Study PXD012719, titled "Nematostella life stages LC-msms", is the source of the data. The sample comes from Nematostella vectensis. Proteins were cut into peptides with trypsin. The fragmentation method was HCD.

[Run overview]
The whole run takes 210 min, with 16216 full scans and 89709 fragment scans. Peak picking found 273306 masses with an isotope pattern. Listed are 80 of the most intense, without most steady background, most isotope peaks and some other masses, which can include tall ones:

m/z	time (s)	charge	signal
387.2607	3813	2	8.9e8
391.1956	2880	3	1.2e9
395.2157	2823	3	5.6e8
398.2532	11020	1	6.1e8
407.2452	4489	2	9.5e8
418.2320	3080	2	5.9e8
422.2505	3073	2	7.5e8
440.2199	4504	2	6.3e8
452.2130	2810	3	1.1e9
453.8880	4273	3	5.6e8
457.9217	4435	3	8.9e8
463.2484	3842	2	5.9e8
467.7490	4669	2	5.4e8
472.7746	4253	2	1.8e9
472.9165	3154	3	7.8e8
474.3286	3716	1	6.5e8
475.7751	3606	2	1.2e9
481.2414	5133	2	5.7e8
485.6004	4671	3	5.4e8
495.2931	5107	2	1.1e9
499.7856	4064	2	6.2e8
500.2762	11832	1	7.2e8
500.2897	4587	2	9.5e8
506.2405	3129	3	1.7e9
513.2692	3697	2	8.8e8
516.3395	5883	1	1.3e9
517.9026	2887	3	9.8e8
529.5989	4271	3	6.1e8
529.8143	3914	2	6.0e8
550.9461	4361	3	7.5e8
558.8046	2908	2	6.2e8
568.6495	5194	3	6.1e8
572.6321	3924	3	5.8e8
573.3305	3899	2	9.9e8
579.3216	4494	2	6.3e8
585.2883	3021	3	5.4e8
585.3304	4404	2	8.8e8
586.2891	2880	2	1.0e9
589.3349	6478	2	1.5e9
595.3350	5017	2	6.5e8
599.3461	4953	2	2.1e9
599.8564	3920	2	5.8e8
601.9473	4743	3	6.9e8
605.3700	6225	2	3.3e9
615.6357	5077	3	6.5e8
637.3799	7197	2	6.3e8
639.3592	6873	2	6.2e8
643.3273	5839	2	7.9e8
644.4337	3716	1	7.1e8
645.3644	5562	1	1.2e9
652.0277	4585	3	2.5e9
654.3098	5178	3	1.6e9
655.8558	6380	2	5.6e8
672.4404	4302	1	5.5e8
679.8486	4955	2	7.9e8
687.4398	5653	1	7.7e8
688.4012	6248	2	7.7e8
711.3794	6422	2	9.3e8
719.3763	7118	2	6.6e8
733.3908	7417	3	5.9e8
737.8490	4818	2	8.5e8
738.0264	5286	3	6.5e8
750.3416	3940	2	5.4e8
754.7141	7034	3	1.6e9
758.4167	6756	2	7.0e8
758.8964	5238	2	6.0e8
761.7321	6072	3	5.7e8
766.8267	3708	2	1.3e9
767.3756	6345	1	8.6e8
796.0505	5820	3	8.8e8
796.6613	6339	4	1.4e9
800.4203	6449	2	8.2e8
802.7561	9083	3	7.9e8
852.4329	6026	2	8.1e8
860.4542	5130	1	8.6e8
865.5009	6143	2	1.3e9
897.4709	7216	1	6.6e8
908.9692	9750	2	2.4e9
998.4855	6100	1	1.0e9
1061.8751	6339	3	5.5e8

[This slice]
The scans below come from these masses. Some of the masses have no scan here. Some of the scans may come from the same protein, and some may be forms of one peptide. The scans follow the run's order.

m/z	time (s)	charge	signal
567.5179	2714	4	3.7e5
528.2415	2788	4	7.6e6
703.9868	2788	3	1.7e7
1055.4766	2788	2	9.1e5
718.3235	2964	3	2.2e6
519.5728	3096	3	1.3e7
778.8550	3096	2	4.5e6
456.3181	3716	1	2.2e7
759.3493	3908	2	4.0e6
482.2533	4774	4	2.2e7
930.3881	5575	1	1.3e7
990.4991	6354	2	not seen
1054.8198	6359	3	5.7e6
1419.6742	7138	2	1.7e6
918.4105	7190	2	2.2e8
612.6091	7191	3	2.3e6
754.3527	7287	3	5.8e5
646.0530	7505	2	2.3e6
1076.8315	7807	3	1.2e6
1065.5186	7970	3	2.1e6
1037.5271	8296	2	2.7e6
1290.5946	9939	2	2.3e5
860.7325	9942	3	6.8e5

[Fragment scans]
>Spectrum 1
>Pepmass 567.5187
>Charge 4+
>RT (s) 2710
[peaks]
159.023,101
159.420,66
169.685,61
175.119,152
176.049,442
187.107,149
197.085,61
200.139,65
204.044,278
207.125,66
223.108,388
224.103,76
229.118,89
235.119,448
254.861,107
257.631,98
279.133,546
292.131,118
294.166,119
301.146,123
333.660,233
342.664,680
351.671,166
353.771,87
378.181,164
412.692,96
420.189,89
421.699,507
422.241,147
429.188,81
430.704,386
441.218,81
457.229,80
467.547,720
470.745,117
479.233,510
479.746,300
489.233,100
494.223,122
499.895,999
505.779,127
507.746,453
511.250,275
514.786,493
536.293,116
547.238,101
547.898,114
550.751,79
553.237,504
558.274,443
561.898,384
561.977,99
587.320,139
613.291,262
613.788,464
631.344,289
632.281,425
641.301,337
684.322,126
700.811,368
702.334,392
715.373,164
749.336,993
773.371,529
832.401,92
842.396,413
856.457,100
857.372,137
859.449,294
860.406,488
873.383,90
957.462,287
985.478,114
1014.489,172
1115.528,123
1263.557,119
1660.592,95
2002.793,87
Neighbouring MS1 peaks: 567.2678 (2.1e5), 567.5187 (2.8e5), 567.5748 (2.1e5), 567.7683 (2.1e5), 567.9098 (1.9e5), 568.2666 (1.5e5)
Ion assignments: 587.320 y5 | 957.462 y9 | 479.233 y9++ | 1014.489 y10 +G | 507.746 y10++ | 1115.528 y11 +T | 558.274 y11++ | 294.166 b2 +RH | 457.229 b3 +Y | 229.118 b3++ | 257.631 b4++ +G | 301.146 b5++ +S | 702.334 b6 +T | 351.671 b6++ | 773.371 b7 +A | 860.406 b8 +S | 430.704 b8++ | 613.291 y12-H2O++ | 613.788 y12-NH3++ | 684.322 b6-H2O | 342.664 b6-H2O++ | 378.181 b7-H2O++ | 842.396 b8-H2O | 421.699 b8-H2O++ | 832.401 a8
Interpretation: RHYGSTASYQTGPSADHTTTK via the M+1 peak
Posterior probability: 98%
Source protein: Trypsin-containing gene product A (trypsin A, A0A1T4JH19)

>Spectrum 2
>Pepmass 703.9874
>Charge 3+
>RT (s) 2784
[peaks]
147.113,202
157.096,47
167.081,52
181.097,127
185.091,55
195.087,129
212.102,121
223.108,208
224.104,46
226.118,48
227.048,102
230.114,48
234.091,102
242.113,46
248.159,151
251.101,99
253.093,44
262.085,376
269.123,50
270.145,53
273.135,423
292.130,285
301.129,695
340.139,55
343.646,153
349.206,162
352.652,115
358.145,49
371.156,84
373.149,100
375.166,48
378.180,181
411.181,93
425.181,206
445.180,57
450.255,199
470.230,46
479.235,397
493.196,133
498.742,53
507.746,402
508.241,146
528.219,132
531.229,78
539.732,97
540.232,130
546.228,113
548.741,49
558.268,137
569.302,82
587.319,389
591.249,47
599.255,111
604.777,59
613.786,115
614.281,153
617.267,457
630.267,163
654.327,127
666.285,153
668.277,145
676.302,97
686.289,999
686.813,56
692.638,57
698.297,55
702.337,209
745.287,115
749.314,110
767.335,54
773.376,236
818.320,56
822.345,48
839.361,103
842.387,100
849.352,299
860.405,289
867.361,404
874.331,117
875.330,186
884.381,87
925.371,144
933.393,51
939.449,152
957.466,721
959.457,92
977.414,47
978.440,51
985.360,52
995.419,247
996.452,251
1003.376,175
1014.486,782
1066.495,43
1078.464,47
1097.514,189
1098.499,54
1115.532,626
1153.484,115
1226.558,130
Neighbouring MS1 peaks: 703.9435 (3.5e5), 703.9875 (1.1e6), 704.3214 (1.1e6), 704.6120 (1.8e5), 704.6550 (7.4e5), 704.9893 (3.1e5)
Ion assignments: 147.113 y1 +K | 248.159 y2 +T | 349.206 y3 +T | 450.255 y4 +T | 587.319 y5 +H | 702.337 y6 +D | 773.376 y7 +A | 860.405 y8 +S | 957.466 y9 +P | 479.235 y9++ | 1014.486 y10 +G | 507.746 y10++ | 1115.532 y11 +T | 558.268 y11++ | 301.129 b2 +HY | 358.145 b3 +G | 445.180 b4 +S | 546.228 b5 +T | 617.267 b6 +A | 352.652 b7++ +S | 867.361 b8 +Y | 995.419 b9 +Q | 548.741 b10++ +T | 1153.484 b11 +G | 569.302 y5-H2O | 378.180 y7-H2O++ | 842.387 y8-H2O | 939.449 y9-H2O | 470.230 y9-H2O++ | 498.742 y10-H2O++ | 1097.514 y11-H2O | 1098.499 y11-NH3 | 1226.558 y12-NH3 | 613.786 y12-NH3++ | 978.440 y19-NH3++ | 340.139 b3-H2O | 528.219 b5-H2O | 599.255 b6-H2O | 686.289 b7-H2O | 343.646 b7-H2O++ | 849.352 b8-H2O | 425.181 b8-H2O++ | 977.414 b9-H2O | 1078.464 b10-H2O | 539.732 b10-H2O++ | 540.232 b10-NH3++ | 822.345 b16-NH3++ | 273.135 a2 | 839.361 a8 | 157.096 internal PS-CO | 167.081 internal PS-H2O | 185.091 internal PS | 212.102 internal QT-H2O | 223.108 internal SY-CO | 224.104 internal GPS-H2O | 230.114 internal QT | 242.113 internal GPS | 251.101 internal SY | 253.093 internal DH | 292.130 internal YQ | 371.156 internal PSAD
Interpretation: HYGSTASYQTGPSADHTTTK
Posterior probability: 99%
Source protein: Trypsin-containing gene product A (trypsin A, A0A1T4JH19)

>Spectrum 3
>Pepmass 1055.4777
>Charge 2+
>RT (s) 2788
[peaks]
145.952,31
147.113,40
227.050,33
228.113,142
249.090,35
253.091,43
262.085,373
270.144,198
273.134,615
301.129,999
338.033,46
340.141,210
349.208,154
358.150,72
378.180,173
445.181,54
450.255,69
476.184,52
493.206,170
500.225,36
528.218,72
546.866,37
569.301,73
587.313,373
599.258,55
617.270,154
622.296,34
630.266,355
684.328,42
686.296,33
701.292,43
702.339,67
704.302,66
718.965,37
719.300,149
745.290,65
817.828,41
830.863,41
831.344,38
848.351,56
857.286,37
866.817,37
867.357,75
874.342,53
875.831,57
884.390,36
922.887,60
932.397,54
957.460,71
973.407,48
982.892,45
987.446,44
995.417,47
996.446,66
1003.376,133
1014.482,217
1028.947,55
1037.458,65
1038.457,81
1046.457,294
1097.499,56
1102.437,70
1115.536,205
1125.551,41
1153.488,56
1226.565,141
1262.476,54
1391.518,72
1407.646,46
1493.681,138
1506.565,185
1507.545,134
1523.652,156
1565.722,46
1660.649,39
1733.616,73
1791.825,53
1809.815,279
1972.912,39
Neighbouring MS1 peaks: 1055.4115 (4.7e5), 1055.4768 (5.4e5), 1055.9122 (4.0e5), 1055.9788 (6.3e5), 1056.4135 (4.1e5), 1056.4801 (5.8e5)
Same neutral mass as scan 2, at another charge and at about the same time. The peaks in common include scan 2's y1, y3, y4, y5, y6, y9, y10 and y11.
Ion assignments: 147.113 y1 +K | 349.208 y3 +TT | 450.255 y4 +T | 587.313 y5 +H | 702.339 y6 +D | 957.460 y9 +PSA | 1014.482 y10 +G | 1115.536 y11 +T | 622.296 y12++ +Q | 1493.681 y14 +SY | 1809.815 y18 | 1972.912 y19 +Y | 301.129 b2 +HY | 358.150 b3 +G | 445.181 b4 +S | 617.270 b6 +TA | 704.302 b7 +S | 867.357 b8 +Y | 995.417 b9 +Q | 1153.488 b11 +TG | 1523.652 b15 | 830.863 b16++ +H | 569.301 y5-H2O | 684.328 y6-H2O | 1226.565 y12-NH3 | 1791.825 y18-H2O | 340.141 b3-H2O | 528.218 b5-H2O | 599.258 b6-H2O | 686.296 b7-H2O | 922.887 b18-H2O++ | 973.407 b19-H2O++ | 273.134 a2 | 1046.457 prec-H2O++ | 253.091 internal DH
Interpretation: HYGSTASYQTGPSADHTTTK
Posterior probability: 99%
Source protein: Trypsin-containing gene product A (trypsin A, A0A1T4JH19)

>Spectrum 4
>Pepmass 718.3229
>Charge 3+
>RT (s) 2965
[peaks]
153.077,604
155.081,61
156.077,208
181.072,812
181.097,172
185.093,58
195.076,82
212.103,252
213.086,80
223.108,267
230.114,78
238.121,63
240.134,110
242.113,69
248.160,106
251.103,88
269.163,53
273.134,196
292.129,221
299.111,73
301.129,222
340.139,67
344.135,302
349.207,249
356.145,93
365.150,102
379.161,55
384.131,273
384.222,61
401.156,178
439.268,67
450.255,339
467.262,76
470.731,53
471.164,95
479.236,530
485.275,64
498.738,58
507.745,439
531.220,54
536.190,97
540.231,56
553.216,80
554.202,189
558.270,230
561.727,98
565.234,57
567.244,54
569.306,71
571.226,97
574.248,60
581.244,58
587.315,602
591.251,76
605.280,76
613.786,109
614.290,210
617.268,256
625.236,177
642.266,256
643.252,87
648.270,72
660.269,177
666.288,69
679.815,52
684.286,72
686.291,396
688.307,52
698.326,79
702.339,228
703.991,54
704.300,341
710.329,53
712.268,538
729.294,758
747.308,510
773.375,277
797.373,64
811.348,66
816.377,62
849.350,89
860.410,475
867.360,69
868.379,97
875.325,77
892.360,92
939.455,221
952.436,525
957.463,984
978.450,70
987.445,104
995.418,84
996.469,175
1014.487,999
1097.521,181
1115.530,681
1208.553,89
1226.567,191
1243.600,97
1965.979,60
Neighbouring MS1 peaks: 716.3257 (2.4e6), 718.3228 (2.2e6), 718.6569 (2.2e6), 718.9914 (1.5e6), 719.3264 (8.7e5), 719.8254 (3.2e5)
Relative to scan 3, the neutral mass is about 43.01 Da heavier. Shared peaks include that scan's y3, y4, y5, y6, y9, y10 and y11. Shifted by that mass: that scan's b2 to 344.135, b3 to 401.156, b6 to 660.269, b7 to 747.308.
Ion assignments: 248.160 y2 +TK | 349.207 y3 +T | 450.255 y4 +T | 587.315 y5 +H | 702.339 y6 +D | 773.375 y7 +A | 860.410 y8 +S | 957.463 y9 +P | 479.236 y9++ | 1014.487 y10 +G | 507.745 y10++ | 1115.530 y11 +T | 558.270 y11++ | 1243.600 y12 +Q | 181.072 b1 +(+43.01)-H | 344.135 b2 +Y | 401.156 b3 +G | 660.269 b6 +STA | 747.308 b7 +S | 569.306 y5-H2O | 939.455 y9-H2O | 996.469 y10-H2O | 498.738 y10-H2O++ | 1097.521 y11-H2O | 1226.567 y12-NH3 | 613.786 y12-NH3++ | 571.226 b5-H2O | 642.266 b6-H2O | 729.294 b7-H2O | 365.150 b7-H2O++ | 892.360 b8-H2O | 561.727 b10-NH3++ | 995.418 b19-NH3++ | 153.077 a1 | 155.081 internal GP | 185.093 internal PS | 212.103 internal QT-H2O | 223.108 internal SY-CO | 230.114 internal QT | 242.113 internal GPS | 251.103 internal SY | 292.129 internal YQ | 379.161 internal SYQ
Interpretation: (+43.01)-HYGSTASYQTGPSADHTTTK
Posterior probability: 90%
Source protein: Trypsin-containing gene product A (trypsin A, A0A1T4JH19)

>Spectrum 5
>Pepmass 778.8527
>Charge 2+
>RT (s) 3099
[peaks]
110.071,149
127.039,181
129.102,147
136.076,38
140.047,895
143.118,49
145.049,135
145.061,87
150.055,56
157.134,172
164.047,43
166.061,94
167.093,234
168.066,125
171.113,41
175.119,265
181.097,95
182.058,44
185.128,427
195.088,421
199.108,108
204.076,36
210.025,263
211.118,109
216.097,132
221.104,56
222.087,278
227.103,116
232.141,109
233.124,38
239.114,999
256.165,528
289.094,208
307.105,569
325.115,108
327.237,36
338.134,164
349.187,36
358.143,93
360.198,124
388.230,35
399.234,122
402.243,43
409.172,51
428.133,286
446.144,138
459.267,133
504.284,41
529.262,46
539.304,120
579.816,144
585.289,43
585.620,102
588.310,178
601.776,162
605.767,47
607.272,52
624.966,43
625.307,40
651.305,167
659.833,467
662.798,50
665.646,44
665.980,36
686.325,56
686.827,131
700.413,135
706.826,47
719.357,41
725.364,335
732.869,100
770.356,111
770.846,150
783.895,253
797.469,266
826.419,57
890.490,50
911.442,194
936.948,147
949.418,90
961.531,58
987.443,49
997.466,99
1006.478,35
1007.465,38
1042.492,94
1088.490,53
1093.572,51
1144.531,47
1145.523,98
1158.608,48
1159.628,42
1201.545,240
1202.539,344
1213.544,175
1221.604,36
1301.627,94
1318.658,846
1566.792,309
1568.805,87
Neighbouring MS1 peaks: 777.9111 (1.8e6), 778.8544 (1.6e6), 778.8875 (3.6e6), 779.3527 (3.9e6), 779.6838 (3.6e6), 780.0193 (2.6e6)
Ion assignments: 175.119 y1 +R | 388.230 y3 +NV | 459.267 y4 +A | 588.310 y5 +E | 725.364 y6 +H | 911.442 y7 +W | 1042.492 y8 +M | 1213.544 y10 +GN | 607.272 y10++ | 706.826 y12++ +AQ | 145.061 b2 +SG | 216.097 b3 +A | 662.798 y11-NH3++ | 110.071 H immonium
Interpretation: SGAQGNMWHEANVR
Posterior probability: 90%
Source protein: Trypsin-containing gene product A (trypsin A, A0A1T4JH19)

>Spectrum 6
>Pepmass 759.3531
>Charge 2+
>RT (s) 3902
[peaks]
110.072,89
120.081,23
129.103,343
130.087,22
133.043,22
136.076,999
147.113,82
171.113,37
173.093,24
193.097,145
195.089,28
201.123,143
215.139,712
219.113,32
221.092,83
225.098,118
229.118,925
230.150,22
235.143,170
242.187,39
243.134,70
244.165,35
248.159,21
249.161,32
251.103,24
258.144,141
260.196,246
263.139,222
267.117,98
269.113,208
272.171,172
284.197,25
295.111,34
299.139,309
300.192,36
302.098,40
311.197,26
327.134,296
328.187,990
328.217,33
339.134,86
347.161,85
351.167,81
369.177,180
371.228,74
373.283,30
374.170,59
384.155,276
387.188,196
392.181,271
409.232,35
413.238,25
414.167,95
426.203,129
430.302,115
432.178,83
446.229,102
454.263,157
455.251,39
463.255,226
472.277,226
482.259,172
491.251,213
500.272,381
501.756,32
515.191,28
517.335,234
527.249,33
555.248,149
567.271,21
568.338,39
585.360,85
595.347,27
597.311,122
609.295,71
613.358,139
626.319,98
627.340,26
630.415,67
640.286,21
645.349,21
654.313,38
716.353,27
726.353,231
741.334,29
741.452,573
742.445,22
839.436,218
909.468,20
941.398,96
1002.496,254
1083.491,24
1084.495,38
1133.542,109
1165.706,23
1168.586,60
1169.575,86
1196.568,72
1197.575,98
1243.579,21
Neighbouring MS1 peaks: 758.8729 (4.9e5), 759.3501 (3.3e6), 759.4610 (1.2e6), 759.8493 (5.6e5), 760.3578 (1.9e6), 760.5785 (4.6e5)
Ion assignments: 272.171 y2 +PR | 409.232 y3 +H | 597.311 y5 +TS | 726.353 y6 +E | 839.436 y7 +I | 1002.496 y8 +Y | 501.756 y8++ | 1133.542 y9 +M | 567.271 y9++ | 221.092 b2 +GY | 384.155 b3 +Y | 515.191 b4 +M | 640.286 y10-NH3++ | 193.097 a2 | 110.072 H immonium | 136.076 Y immonium
Interpretation: GYYMYIETSHPR via the M+1 peak
Posterior probability: 90%
Source protein: Trypsin-containing gene product A (trypsin A, A0A1T4JH19)

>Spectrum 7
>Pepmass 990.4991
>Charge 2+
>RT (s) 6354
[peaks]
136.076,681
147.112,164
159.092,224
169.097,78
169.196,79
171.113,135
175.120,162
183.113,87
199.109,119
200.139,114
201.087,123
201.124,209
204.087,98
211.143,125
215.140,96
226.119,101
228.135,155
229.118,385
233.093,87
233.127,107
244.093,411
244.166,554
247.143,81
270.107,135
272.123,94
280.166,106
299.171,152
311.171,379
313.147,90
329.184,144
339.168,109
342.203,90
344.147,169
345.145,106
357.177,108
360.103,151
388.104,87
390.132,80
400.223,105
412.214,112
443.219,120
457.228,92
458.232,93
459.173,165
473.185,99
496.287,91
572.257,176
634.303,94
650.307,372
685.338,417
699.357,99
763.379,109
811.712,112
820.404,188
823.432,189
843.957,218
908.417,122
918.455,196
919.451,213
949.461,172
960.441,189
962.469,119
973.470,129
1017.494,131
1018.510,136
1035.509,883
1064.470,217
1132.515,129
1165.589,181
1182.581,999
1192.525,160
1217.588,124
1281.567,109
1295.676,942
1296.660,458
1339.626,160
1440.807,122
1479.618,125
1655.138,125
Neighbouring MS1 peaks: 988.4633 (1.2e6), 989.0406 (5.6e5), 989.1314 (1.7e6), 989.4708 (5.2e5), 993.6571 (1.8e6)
Ion assignments: 175.120 y1 +R | 823.432 y6 | 1035.509 y8 +PD | 1182.581 y9 +F | 1295.676 y10 +I | 229.118 b2 +VE | 344.147 b3 +D | 459.173 b4 +D | 572.257 b5 +L | 685.338 b6 +I | 1017.494 y8-H2O | 201.124 a2 | 342.203 internal DLI | 360.103 internal EDD | 457.228 internal DDLI | 473.185 internal EDDL | 136.076 Y immonium
Interpretation: VEDDLIIFPDDIEYKR
Posterior probability: 99%
Source protein: Pru domain-containing protein (NEMVEDRAFT_v1g108425, A7S841)

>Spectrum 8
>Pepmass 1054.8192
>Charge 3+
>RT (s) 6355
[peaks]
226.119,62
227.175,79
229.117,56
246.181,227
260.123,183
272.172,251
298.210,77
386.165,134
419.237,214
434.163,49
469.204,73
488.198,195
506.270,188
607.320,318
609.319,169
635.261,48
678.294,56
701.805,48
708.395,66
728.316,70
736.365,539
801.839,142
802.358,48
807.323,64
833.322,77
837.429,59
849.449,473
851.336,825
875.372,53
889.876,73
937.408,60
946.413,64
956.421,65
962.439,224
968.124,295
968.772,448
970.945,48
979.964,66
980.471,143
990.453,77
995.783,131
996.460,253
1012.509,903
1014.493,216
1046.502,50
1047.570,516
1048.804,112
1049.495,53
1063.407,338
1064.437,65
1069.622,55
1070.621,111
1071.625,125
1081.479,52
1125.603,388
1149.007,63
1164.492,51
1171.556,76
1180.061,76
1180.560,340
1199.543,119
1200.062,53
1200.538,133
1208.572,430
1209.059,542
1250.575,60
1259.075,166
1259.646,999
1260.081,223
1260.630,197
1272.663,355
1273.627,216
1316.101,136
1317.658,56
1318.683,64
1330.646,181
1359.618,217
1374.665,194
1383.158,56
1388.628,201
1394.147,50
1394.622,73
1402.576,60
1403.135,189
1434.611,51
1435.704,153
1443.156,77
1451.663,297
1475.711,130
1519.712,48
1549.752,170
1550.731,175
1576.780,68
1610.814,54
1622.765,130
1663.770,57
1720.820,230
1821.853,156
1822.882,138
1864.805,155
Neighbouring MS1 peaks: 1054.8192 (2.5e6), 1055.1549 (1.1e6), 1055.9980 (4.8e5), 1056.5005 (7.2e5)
Ion assignments: 272.172 y2 +PR | 419.237 y3 +F | 506.270 y4 +S | 607.320 y5 +T | 736.365 y6 +E | 849.449 y7 +I | 1012.509 y8 +Y | 1125.603 y9 +L | 1272.663 y10 +F | 1435.704 y11 +Y | 1549.752 y13 +GG | 1720.820 y15 +GN | 1821.853 y16 +T | 979.964 y17++ +H | 1180.061 y21++ | 1208.572 y22++ +G | 1259.075 y23++ +T | 1316.101 y24++ +N | 1359.618 y25++ +S | 1403.135 y26++ +S | 1451.663 y27++ +P | 260.123 b3 +TGT | 1475.711 y12-NH3 | 1171.556 y21-NH3++ | 1199.543 y22-H2O++ | 1200.062 y22-NH3++ | 1250.575 y23-NH3++ | 1394.147 y26-H2O++ | 1394.622 y26-NH3++ | 1443.156 y27-NH3++ | 728.316 b8-H2O | 1048.804 prec-NH3+++ | 386.165 internal PSSN | 980.471 y17++ iso1 | 1180.560 y21++ iso1
Interpretation: TGTPSSNTGPTSDHTGNGGYFLYIETSFPR via the M+1 peak
Posterior probability: 99%
Source protein: Trypsin-containing gene product A (trypsin A, A0A1T4JH19)

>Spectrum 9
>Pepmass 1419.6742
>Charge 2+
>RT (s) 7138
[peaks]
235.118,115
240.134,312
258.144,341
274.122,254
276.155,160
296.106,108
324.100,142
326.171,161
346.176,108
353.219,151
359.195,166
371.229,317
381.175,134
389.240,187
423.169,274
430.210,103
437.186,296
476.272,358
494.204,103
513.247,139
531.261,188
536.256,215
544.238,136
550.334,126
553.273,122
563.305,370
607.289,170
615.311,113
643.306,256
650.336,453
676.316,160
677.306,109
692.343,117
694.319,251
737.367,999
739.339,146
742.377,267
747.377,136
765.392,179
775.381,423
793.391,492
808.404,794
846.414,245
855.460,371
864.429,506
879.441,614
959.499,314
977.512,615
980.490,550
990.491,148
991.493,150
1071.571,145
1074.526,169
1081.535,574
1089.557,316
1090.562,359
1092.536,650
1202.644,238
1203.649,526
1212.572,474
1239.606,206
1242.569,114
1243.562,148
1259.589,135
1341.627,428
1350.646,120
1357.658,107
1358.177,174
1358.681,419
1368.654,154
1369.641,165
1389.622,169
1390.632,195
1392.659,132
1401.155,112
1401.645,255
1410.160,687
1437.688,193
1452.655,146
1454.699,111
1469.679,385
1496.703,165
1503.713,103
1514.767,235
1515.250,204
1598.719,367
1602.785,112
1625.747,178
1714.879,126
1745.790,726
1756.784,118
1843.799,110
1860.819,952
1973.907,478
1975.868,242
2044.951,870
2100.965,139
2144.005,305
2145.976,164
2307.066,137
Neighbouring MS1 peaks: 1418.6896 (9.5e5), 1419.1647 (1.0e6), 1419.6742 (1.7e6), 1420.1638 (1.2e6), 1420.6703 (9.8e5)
Ion assignments: 276.155 y2 +EK | 389.240 y3 +L | 476.272 y4 +S | 563.305 y5 +S | 650.336 y6 +S | 737.367 y7 +S | 808.404 y8 +A | 879.441 y9 +A | 980.490 y10 +T | 1081.535 y11 +T | 1212.572 y12 +M | 1341.627 y13 +E | 1469.679 y14 +Q | 1598.719 y15 +E | 1745.790 y16 +F | 1860.819 y17 +D | 1973.907 y18 +L | 2044.951 y19 +A | 2144.005 y20 +V | 2307.066 y21 +Y | 258.144 b2 +EK | 371.229 b3 +L | 531.261 b4 +C(+57.02) | 694.319 b5 +Y | 793.391 b6 +V | 864.429 b7 +A | 977.512 b8 +L | 1092.536 b9 +D | 1239.606 b10 +F | 1368.654 b11 +E | 1496.703 b12 +Q | 1625.747 b13 +E | 1756.784 b14 +M | 2100.965 b18 | 1452.655 y14-NH3 | 1843.799 y17-NH3 | 240.134 b2-H2O | 353.219 b3-H2O | 513.247 b4-H2O | 676.316 b5-H2O | 775.381 b6-H2O | 846.414 b7-H2O | 959.499 b8-H2O | 1074.526 b9-H2O | 1350.646 b11-H2O | 765.392 a6 | 1410.160 prec-H2O++ | 274.122 internal LC(+57.02) | 296.106 internal C(+57.02)Y-CO | 324.100 internal C(+57.02)Y | 423.169 internal C(+57.02)YV | 437.186 internal LC(+57.02)Y | 494.204 internal C(+57.02)YVA | 536.256 internal LC(+57.02)YV
Interpretation: EKLC(+57.02)YVALDFEQEMTTAASSSSLEK via the M+1 peak
Posterior probability: 99%
Source protein: a variant or close relative of Actin (NEMVEDRAFT_v1g169611, A7SEB1)

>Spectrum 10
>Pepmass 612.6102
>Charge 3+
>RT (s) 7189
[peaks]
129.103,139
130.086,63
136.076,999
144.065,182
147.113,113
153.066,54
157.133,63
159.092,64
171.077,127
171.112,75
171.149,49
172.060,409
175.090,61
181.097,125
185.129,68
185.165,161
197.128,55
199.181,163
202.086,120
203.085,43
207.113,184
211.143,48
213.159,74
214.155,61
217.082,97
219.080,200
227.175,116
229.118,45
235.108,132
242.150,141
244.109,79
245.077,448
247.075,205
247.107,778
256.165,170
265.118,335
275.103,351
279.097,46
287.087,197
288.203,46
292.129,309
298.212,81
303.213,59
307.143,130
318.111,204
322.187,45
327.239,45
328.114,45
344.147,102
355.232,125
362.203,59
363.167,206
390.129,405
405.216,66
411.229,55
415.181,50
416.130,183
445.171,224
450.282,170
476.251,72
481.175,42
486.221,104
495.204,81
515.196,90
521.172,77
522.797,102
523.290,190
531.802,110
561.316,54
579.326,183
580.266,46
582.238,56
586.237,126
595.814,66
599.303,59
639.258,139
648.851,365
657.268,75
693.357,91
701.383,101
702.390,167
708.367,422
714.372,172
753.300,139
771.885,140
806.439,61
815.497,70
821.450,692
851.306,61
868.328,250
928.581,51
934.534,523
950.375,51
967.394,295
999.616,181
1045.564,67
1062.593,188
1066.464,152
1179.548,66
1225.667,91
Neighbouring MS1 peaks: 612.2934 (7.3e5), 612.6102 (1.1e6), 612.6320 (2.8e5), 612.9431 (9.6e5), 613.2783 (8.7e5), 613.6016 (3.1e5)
Ion assignments: 147.113 y1 +K | 307.143 y2 +C(+57.02) | 495.204 y4 +GM | 582.238 y5 +S | 639.258 y6 +G | 753.300 y7 +N | 868.328 y8 +D | 967.394 y9 +V | 1066.464 y10 +V | 1179.548 y11 +L | 172.060 b1 +(+42.01)-E | 287.087 b2 +D | 416.130 b3 +E | 515.196 b4 +V | 586.237 b5 +A | 657.268 b6 +A | 129.103 y1-H2O | 130.086 y1-NH3 | 851.306 y8-NH3 | 950.375 y9-NH3 | 144.065 a1
Interpretation: (+42.01)-EDEVAALVVDNGSGMC(+57.02)K
Posterior probability: 99%
Source protein: a variant or close relative of Actin (NEMVEDRAFT_v1g169611, A7SEB1)

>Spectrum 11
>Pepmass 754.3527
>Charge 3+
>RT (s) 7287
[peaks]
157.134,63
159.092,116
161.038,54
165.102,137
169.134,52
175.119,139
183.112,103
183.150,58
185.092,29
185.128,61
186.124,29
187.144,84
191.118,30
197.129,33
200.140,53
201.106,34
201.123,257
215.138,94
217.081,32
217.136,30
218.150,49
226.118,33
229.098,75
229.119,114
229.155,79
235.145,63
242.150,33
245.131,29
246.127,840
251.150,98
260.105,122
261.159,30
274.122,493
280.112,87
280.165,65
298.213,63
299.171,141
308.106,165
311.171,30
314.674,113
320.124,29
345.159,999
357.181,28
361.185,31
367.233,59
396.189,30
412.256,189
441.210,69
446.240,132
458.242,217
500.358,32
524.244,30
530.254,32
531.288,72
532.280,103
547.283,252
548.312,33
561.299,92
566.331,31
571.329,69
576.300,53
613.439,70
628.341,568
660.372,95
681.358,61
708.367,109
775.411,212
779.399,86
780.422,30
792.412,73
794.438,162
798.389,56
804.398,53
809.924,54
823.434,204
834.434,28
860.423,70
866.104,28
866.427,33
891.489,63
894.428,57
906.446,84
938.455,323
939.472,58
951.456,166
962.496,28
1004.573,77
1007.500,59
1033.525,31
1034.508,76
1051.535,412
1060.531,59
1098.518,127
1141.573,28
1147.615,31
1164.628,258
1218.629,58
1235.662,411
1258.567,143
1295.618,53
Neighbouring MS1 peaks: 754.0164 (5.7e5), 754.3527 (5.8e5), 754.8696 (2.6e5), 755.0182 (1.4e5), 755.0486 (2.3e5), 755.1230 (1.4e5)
Ion assignments: 175.119 y1 +R | 361.185 y3 +AD | 531.288 y5 +GI | 628.341 y6 +P | 314.674 y6++ | 775.411 y7 +F | 906.446 y8 +M | 1007.500 y9 +T | 1295.618 y13 | 229.119 b2 +DL | 201.123 a2
Interpretation: DLYSNC(+57.02)VLSGGSTMFPGIADR via the M+1 peak
Posterior probability: 90%
Source protein: a variant or close relative of Actin (NEMVEDRAFT_v1g169611, A7SEB1)

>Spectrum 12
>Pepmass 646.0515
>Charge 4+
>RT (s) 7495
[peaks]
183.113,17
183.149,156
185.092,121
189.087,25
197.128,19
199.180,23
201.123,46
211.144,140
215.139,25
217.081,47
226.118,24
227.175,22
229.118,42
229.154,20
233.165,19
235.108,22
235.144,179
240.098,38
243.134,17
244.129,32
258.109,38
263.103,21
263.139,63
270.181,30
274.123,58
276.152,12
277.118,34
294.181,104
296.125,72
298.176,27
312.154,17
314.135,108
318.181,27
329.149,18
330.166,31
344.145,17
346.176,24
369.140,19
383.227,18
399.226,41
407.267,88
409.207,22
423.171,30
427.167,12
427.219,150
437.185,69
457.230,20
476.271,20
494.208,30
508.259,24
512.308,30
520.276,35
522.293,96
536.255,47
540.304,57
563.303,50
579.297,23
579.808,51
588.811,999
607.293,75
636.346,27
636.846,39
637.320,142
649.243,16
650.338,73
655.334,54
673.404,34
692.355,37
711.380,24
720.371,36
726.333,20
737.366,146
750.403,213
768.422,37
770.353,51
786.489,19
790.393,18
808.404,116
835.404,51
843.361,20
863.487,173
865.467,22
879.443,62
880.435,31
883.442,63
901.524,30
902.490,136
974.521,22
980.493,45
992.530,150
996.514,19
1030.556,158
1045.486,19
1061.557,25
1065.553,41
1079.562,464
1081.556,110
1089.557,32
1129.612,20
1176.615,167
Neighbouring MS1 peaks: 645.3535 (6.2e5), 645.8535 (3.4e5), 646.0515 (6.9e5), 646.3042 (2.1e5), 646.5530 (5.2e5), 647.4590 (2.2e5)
Ion assignments: 276.152 y2 +EK | 476.271 y4 +SL | 563.303 y5 +S | 650.338 y6 +S | 737.366 y7 +S | 808.404 y8 +A | 879.443 y9 +A | 980.493 y10 +T | 1081.556 y11 +T | 274.123 b2 +LC(+57.02) | 437.185 b3 +Y | 536.255 b4 +V | 607.293 b5 +A | 720.371 b6 +L | 835.404 b7 +D | 790.393 y8-H2O | 726.333 y14-H2O++ | 508.259 a4 | 579.297 a5
Interpretation: LC(+57.02)YVALDFEQEMTTAASSSSLEK via the M+1 peak
Posterior probability: 98%
Source protein: a variant or close relative of Actin (NEMVEDRAFT_v1g169611, A7SEB1)

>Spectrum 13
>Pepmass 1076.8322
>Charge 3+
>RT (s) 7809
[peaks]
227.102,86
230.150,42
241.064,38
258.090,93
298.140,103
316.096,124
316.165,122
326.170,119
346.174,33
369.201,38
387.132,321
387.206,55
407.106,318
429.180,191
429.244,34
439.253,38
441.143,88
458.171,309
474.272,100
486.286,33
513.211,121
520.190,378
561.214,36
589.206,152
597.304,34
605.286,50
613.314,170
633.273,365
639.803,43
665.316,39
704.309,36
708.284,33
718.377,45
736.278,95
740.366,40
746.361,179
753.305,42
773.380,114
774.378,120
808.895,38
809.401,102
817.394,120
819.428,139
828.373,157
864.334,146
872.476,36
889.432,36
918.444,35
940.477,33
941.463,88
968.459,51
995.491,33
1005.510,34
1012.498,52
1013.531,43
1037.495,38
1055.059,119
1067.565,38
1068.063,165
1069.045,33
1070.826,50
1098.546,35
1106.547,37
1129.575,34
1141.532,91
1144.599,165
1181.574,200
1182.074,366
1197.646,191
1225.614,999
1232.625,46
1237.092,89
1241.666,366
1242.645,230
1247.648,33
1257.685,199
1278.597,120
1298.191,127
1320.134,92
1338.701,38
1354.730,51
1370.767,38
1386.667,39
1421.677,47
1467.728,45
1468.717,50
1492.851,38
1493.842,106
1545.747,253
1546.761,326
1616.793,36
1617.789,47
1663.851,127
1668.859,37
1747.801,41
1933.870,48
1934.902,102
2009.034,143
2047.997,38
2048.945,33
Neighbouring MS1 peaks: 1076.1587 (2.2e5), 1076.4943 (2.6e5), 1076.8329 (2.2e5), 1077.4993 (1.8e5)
Ion assignments: 665.316 y5 | 828.373 y6 +Y | 941.463 y7 +I | 1012.498 y8 +A | 1141.532 y9 +E | 1278.597 y10 +H | 639.803 y10++ | 1545.747 y13 +PGI | 773.380 y13++ | 1616.793 y14 +A | 808.895 y14++ | 1933.870 y17 +GME | 1181.574 y21++ | 258.090 b2 +C(+57.02)P | 387.132 b3 +E | 458.171 b4 +A | 589.206 b5 +M | 736.278 b6 +F | 864.334 b7 +Q | 1237.092 y22-NH3++ | 561.214 a5 | 708.284 a6 | 298.140 internal PEA | 316.165 internal PAF | 429.180 internal PEAM | 704.309 internal PEAMFQ | 809.401 y14++ iso1 | 1182.074 y21++ iso1 | 1546.761 y13 iso1 | 1617.789 y14 iso1
Interpretation: C(+57.02)PEAMFQPAFLGMEAPGIHEAIYNC(+57.02)IMK via the M+3 peak
Posterior probability: 99%
Source protein: a variant or close relative of Actin (NEMVEDRAFT_v1g169611, A7SEB1)

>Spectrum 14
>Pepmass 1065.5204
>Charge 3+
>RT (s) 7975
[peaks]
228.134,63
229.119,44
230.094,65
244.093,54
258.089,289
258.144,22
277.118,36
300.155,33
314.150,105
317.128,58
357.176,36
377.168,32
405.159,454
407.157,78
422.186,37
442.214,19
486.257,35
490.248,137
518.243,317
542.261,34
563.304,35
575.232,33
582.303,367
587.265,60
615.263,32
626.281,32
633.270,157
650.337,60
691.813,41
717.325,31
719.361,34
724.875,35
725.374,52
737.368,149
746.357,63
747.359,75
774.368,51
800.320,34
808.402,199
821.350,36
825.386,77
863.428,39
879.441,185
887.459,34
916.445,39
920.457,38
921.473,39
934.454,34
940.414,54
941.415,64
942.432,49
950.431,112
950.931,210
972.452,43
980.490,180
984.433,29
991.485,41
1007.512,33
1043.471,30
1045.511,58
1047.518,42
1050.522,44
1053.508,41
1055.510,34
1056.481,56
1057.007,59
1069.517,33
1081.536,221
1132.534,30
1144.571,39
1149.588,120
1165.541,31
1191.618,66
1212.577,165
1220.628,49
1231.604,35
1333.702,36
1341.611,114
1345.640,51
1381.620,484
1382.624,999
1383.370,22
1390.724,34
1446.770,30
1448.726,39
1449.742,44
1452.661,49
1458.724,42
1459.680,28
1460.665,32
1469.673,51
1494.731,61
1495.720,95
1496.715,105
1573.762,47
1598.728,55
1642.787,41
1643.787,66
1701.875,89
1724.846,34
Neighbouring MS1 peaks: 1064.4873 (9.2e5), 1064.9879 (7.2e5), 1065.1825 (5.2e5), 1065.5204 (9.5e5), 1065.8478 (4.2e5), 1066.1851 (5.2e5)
Ion assignments: 563.304 y5 | 650.337 y6 +S | 737.368 y7 +S | 808.402 y8 +A | 879.441 y9 +A | 980.490 y10 +T | 1081.536 y11 +T | 1212.577 y12 +M | 1341.611 y13 +E | 1469.673 y14 +Q | 1598.728 y15 +E | 229.119 b2 +DI | 486.257 b4 +KE | 887.459 b7 +KLC(+57.02) | 1050.522 b8 +Y | 1149.588 b9 +V | 1220.628 b10 +A | 1333.702 b11 +L | 1448.726 b12 +D | 724.875 b12++ | 1724.846 b14 +FE | 991.485 b16++ +QE | 1057.007 b17++ +M | 1459.680 b26++ | 258.144 y2-H2O | 719.361 y7-H2O | 1452.661 y14-NH3 | 1345.640 y24-H2O++ | 300.155 internal ALD | 725.374 b12++ iso1 | 1449.742 b12 iso1
Interpretation: DIKEKLC(+57.02)YVALDFEQEMTTAASSSSLEK via the M+1 peak
Posterior probability: 99%
Source protein: a variant or close relative of Actin (NEMVEDRAFT_v1g169611, A7SEB1)

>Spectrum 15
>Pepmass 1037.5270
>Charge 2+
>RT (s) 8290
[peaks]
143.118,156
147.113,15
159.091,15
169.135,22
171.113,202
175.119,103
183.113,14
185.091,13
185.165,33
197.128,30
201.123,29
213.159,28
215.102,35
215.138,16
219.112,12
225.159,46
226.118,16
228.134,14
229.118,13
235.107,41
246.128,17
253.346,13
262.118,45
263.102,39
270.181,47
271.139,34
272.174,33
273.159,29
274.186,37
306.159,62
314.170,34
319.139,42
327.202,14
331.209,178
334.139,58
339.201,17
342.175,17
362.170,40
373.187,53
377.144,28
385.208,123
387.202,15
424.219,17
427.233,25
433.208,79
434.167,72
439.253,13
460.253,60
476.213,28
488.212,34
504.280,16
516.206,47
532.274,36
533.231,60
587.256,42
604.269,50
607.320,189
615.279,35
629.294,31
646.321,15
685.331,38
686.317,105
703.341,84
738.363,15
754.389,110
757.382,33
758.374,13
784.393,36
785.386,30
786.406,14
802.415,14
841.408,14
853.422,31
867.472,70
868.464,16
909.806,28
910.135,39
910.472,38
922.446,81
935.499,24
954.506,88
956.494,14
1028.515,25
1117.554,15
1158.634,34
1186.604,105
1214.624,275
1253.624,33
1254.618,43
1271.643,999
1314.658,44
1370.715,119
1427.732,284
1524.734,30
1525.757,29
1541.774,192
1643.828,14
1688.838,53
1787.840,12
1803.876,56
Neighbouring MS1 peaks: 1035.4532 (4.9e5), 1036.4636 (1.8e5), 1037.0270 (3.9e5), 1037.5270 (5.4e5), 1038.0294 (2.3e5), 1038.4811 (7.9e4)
Ion assignments: 175.119 y1 +R | 274.186 y2 +V | 331.209 y3 +G | 460.253 y4 +E | 607.320 y5 +F | 754.389 y6 +F | 867.472 y7 +L | 954.506 y8 +S | 1214.624 y10 +PY | 1271.643 y11 +G | 1370.715 y12 +V | 1427.732 y13 +G | 1541.774 y14 +N | 1688.838 y15 +F | 1803.876 y16 +D | 171.113 b2 +AV | 270.181 b3 +V | 385.208 b4 +D | 532.274 b5 +F | 646.321 b6 +N | 703.341 b7 +G | 802.415 b8 +V | 1253.624 y11-H2O | 1254.618 y11-NH3 | 629.294 b6-NH3 | 685.331 b7-H2O | 686.317 b7-NH3 | 784.393 b8-H2O | 785.386 b8-NH3 | 143.118 a2 | 504.280 a5 | 1028.515 prec-NH3++ | 183.113 internal SL-H2O | 201.123 internal SL | 215.102 internal VD | 235.107 internal DF-CO | 262.118 internal FN | 263.102 internal DF | 271.139 internal NGV | 314.170 internal VVD | 319.139 internal FNG | 334.139 internal FEG | 362.170 internal VDF | 377.144 internal DFN | 433.208 internal FEGV | 434.167 internal DFNG | 476.213 internal VDFN
Interpretation: AVVDFNGVGPYSLFFEGVR via the M+1 peak
Posterior probability: 99%
Source protein: Trypsin-containing gene product A (trypsin A, A0A1T4JH19)

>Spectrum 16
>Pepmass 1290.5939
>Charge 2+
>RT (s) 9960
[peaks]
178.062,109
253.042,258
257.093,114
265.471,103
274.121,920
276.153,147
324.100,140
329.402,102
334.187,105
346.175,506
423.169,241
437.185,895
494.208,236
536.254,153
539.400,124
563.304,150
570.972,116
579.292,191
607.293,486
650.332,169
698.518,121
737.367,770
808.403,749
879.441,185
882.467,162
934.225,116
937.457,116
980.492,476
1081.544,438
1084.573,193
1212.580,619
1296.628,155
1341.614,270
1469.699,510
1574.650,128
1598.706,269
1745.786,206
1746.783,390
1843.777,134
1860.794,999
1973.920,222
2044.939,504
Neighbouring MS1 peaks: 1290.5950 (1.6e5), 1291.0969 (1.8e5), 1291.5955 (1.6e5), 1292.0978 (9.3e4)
Ion assignments: 276.153 y2 +EK | 563.304 y5 +SSL | 650.332 y6 +S | 737.367 y7 +S | 808.403 y8 +A | 879.441 y9 +A | 980.492 y10 +T | 1081.544 y11 +T | 1212.580 y12 +M | 1341.614 y13 +E | 1469.699 y14 +Q | 1598.706 y15 +E | 1745.786 y16 +F | 1860.794 y17 +D | 1973.920 y18 +L | 2044.939 y19 +A | 274.121 b2 +LC(+57.02) | 437.185 b3 +Y | 536.254 b4 +V | 607.293 b5 +A | 1843.777 y17-NH3 | 579.292 a5 | 324.100 internal C(+57.02)Y | 423.169 internal C(+57.02)YV | 494.208 internal C(+57.02)YVA | 1746.783 y16 iso1
Interpretation: LC(+57.02)YVALDFEQEMTTAASSSSLEK
Posterior probability: 99%
Source protein: a variant or close relative of Actin (NEMVEDRAFT_v1g169611, A7SEB1)

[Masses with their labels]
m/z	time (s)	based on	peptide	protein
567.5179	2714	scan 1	RHYGSTASYQTGPSADHTTTK via the M+1 peak	trypsin A
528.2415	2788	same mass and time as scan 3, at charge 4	HYGSTASYQTGPSADHTTTK	trypsin A
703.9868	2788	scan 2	HYGSTASYQTGPSADHTTTK	trypsin A
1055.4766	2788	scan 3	HYGSTASYQTGPSADHTTTK	trypsin A
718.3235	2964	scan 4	(+43.01)-HYGSTASYQTGPSADHTTTK	trypsin A
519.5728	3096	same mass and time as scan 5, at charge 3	SGAQGNMWHEANVR	trypsin A
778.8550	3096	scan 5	SGAQGNMWHEANVR	trypsin A
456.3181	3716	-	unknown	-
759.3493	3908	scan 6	GYYMYIETSHPR via the M+1 peak	trypsin A
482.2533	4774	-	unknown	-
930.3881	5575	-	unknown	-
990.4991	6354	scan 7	VEDDLIIFPDDIEYKR	Pru domain-containing protein (A7S841)
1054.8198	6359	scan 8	TGTPSSNTGPTSDHTGNGGYFLYIETSFPR via the M+1 peak	trypsin A
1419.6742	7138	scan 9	EKLC(+57.02)YVALDFEQEMTTAASSSSLEK via the M+1 peak	a variant or close relative of Actin (A7SEB1)
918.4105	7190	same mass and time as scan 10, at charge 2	(+42.01)-EDEVAALVVDNGSGMC(+57.02)K	a variant or close relative of Actin (A7SEB1)
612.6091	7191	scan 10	(+42.01)-EDEVAALVVDNGSGMC(+57.02)K	a variant or close relative of Actin (A7SEB1)
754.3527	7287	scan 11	DLYSNC(+57.02)VLSGGSTMFPGIADR via the M+1 peak	a variant or close relative of Actin (A7SEB1)
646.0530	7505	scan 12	LC(+57.02)YVALDFEQEMTTAASSSSLEK via the M+1 peak	a variant or close relative of Actin (A7SEB1)
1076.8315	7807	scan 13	C(+57.02)PEAMFQPAFLGMEAPGIHEAIYNC(+57.02)IMK via the M+3 peak	a variant or close relative of Actin (A7SEB1)
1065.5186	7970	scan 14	DIKEKLC(+57.02)YVALDFEQEMTTAASSSSLEK via the M+1 peak	a variant or close relative of Actin (A7SEB1)
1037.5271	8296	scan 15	AVVDFNGVGPYSLFFEGVR via the M+1 peak	trypsin A
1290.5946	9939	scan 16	LC(+57.02)YVALDFEQEMTTAASSSSLEK	a variant or close relative of Actin (A7SEB1)
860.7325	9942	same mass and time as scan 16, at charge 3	LC(+57.02)YVALDFEQEMTTAASSSSLEK	a variant or close relative of Actin (A7SEB1)

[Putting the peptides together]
- Scans 1, 2, 3, 4, 5, 6, 8 and 15: 6 peptides of Trypsin-containing gene product A (trypsin A, A0A1T4JH19). These scans cover residues 24-53, 111-129, 187-219 and 267-280 of its 405 residues.
- Scans 9, 10, 11, 12, 13, 14 and 16: 6 peptides of Actin (NEMVEDRAFT_v1g169611, A7SEB1) or of its close relatives.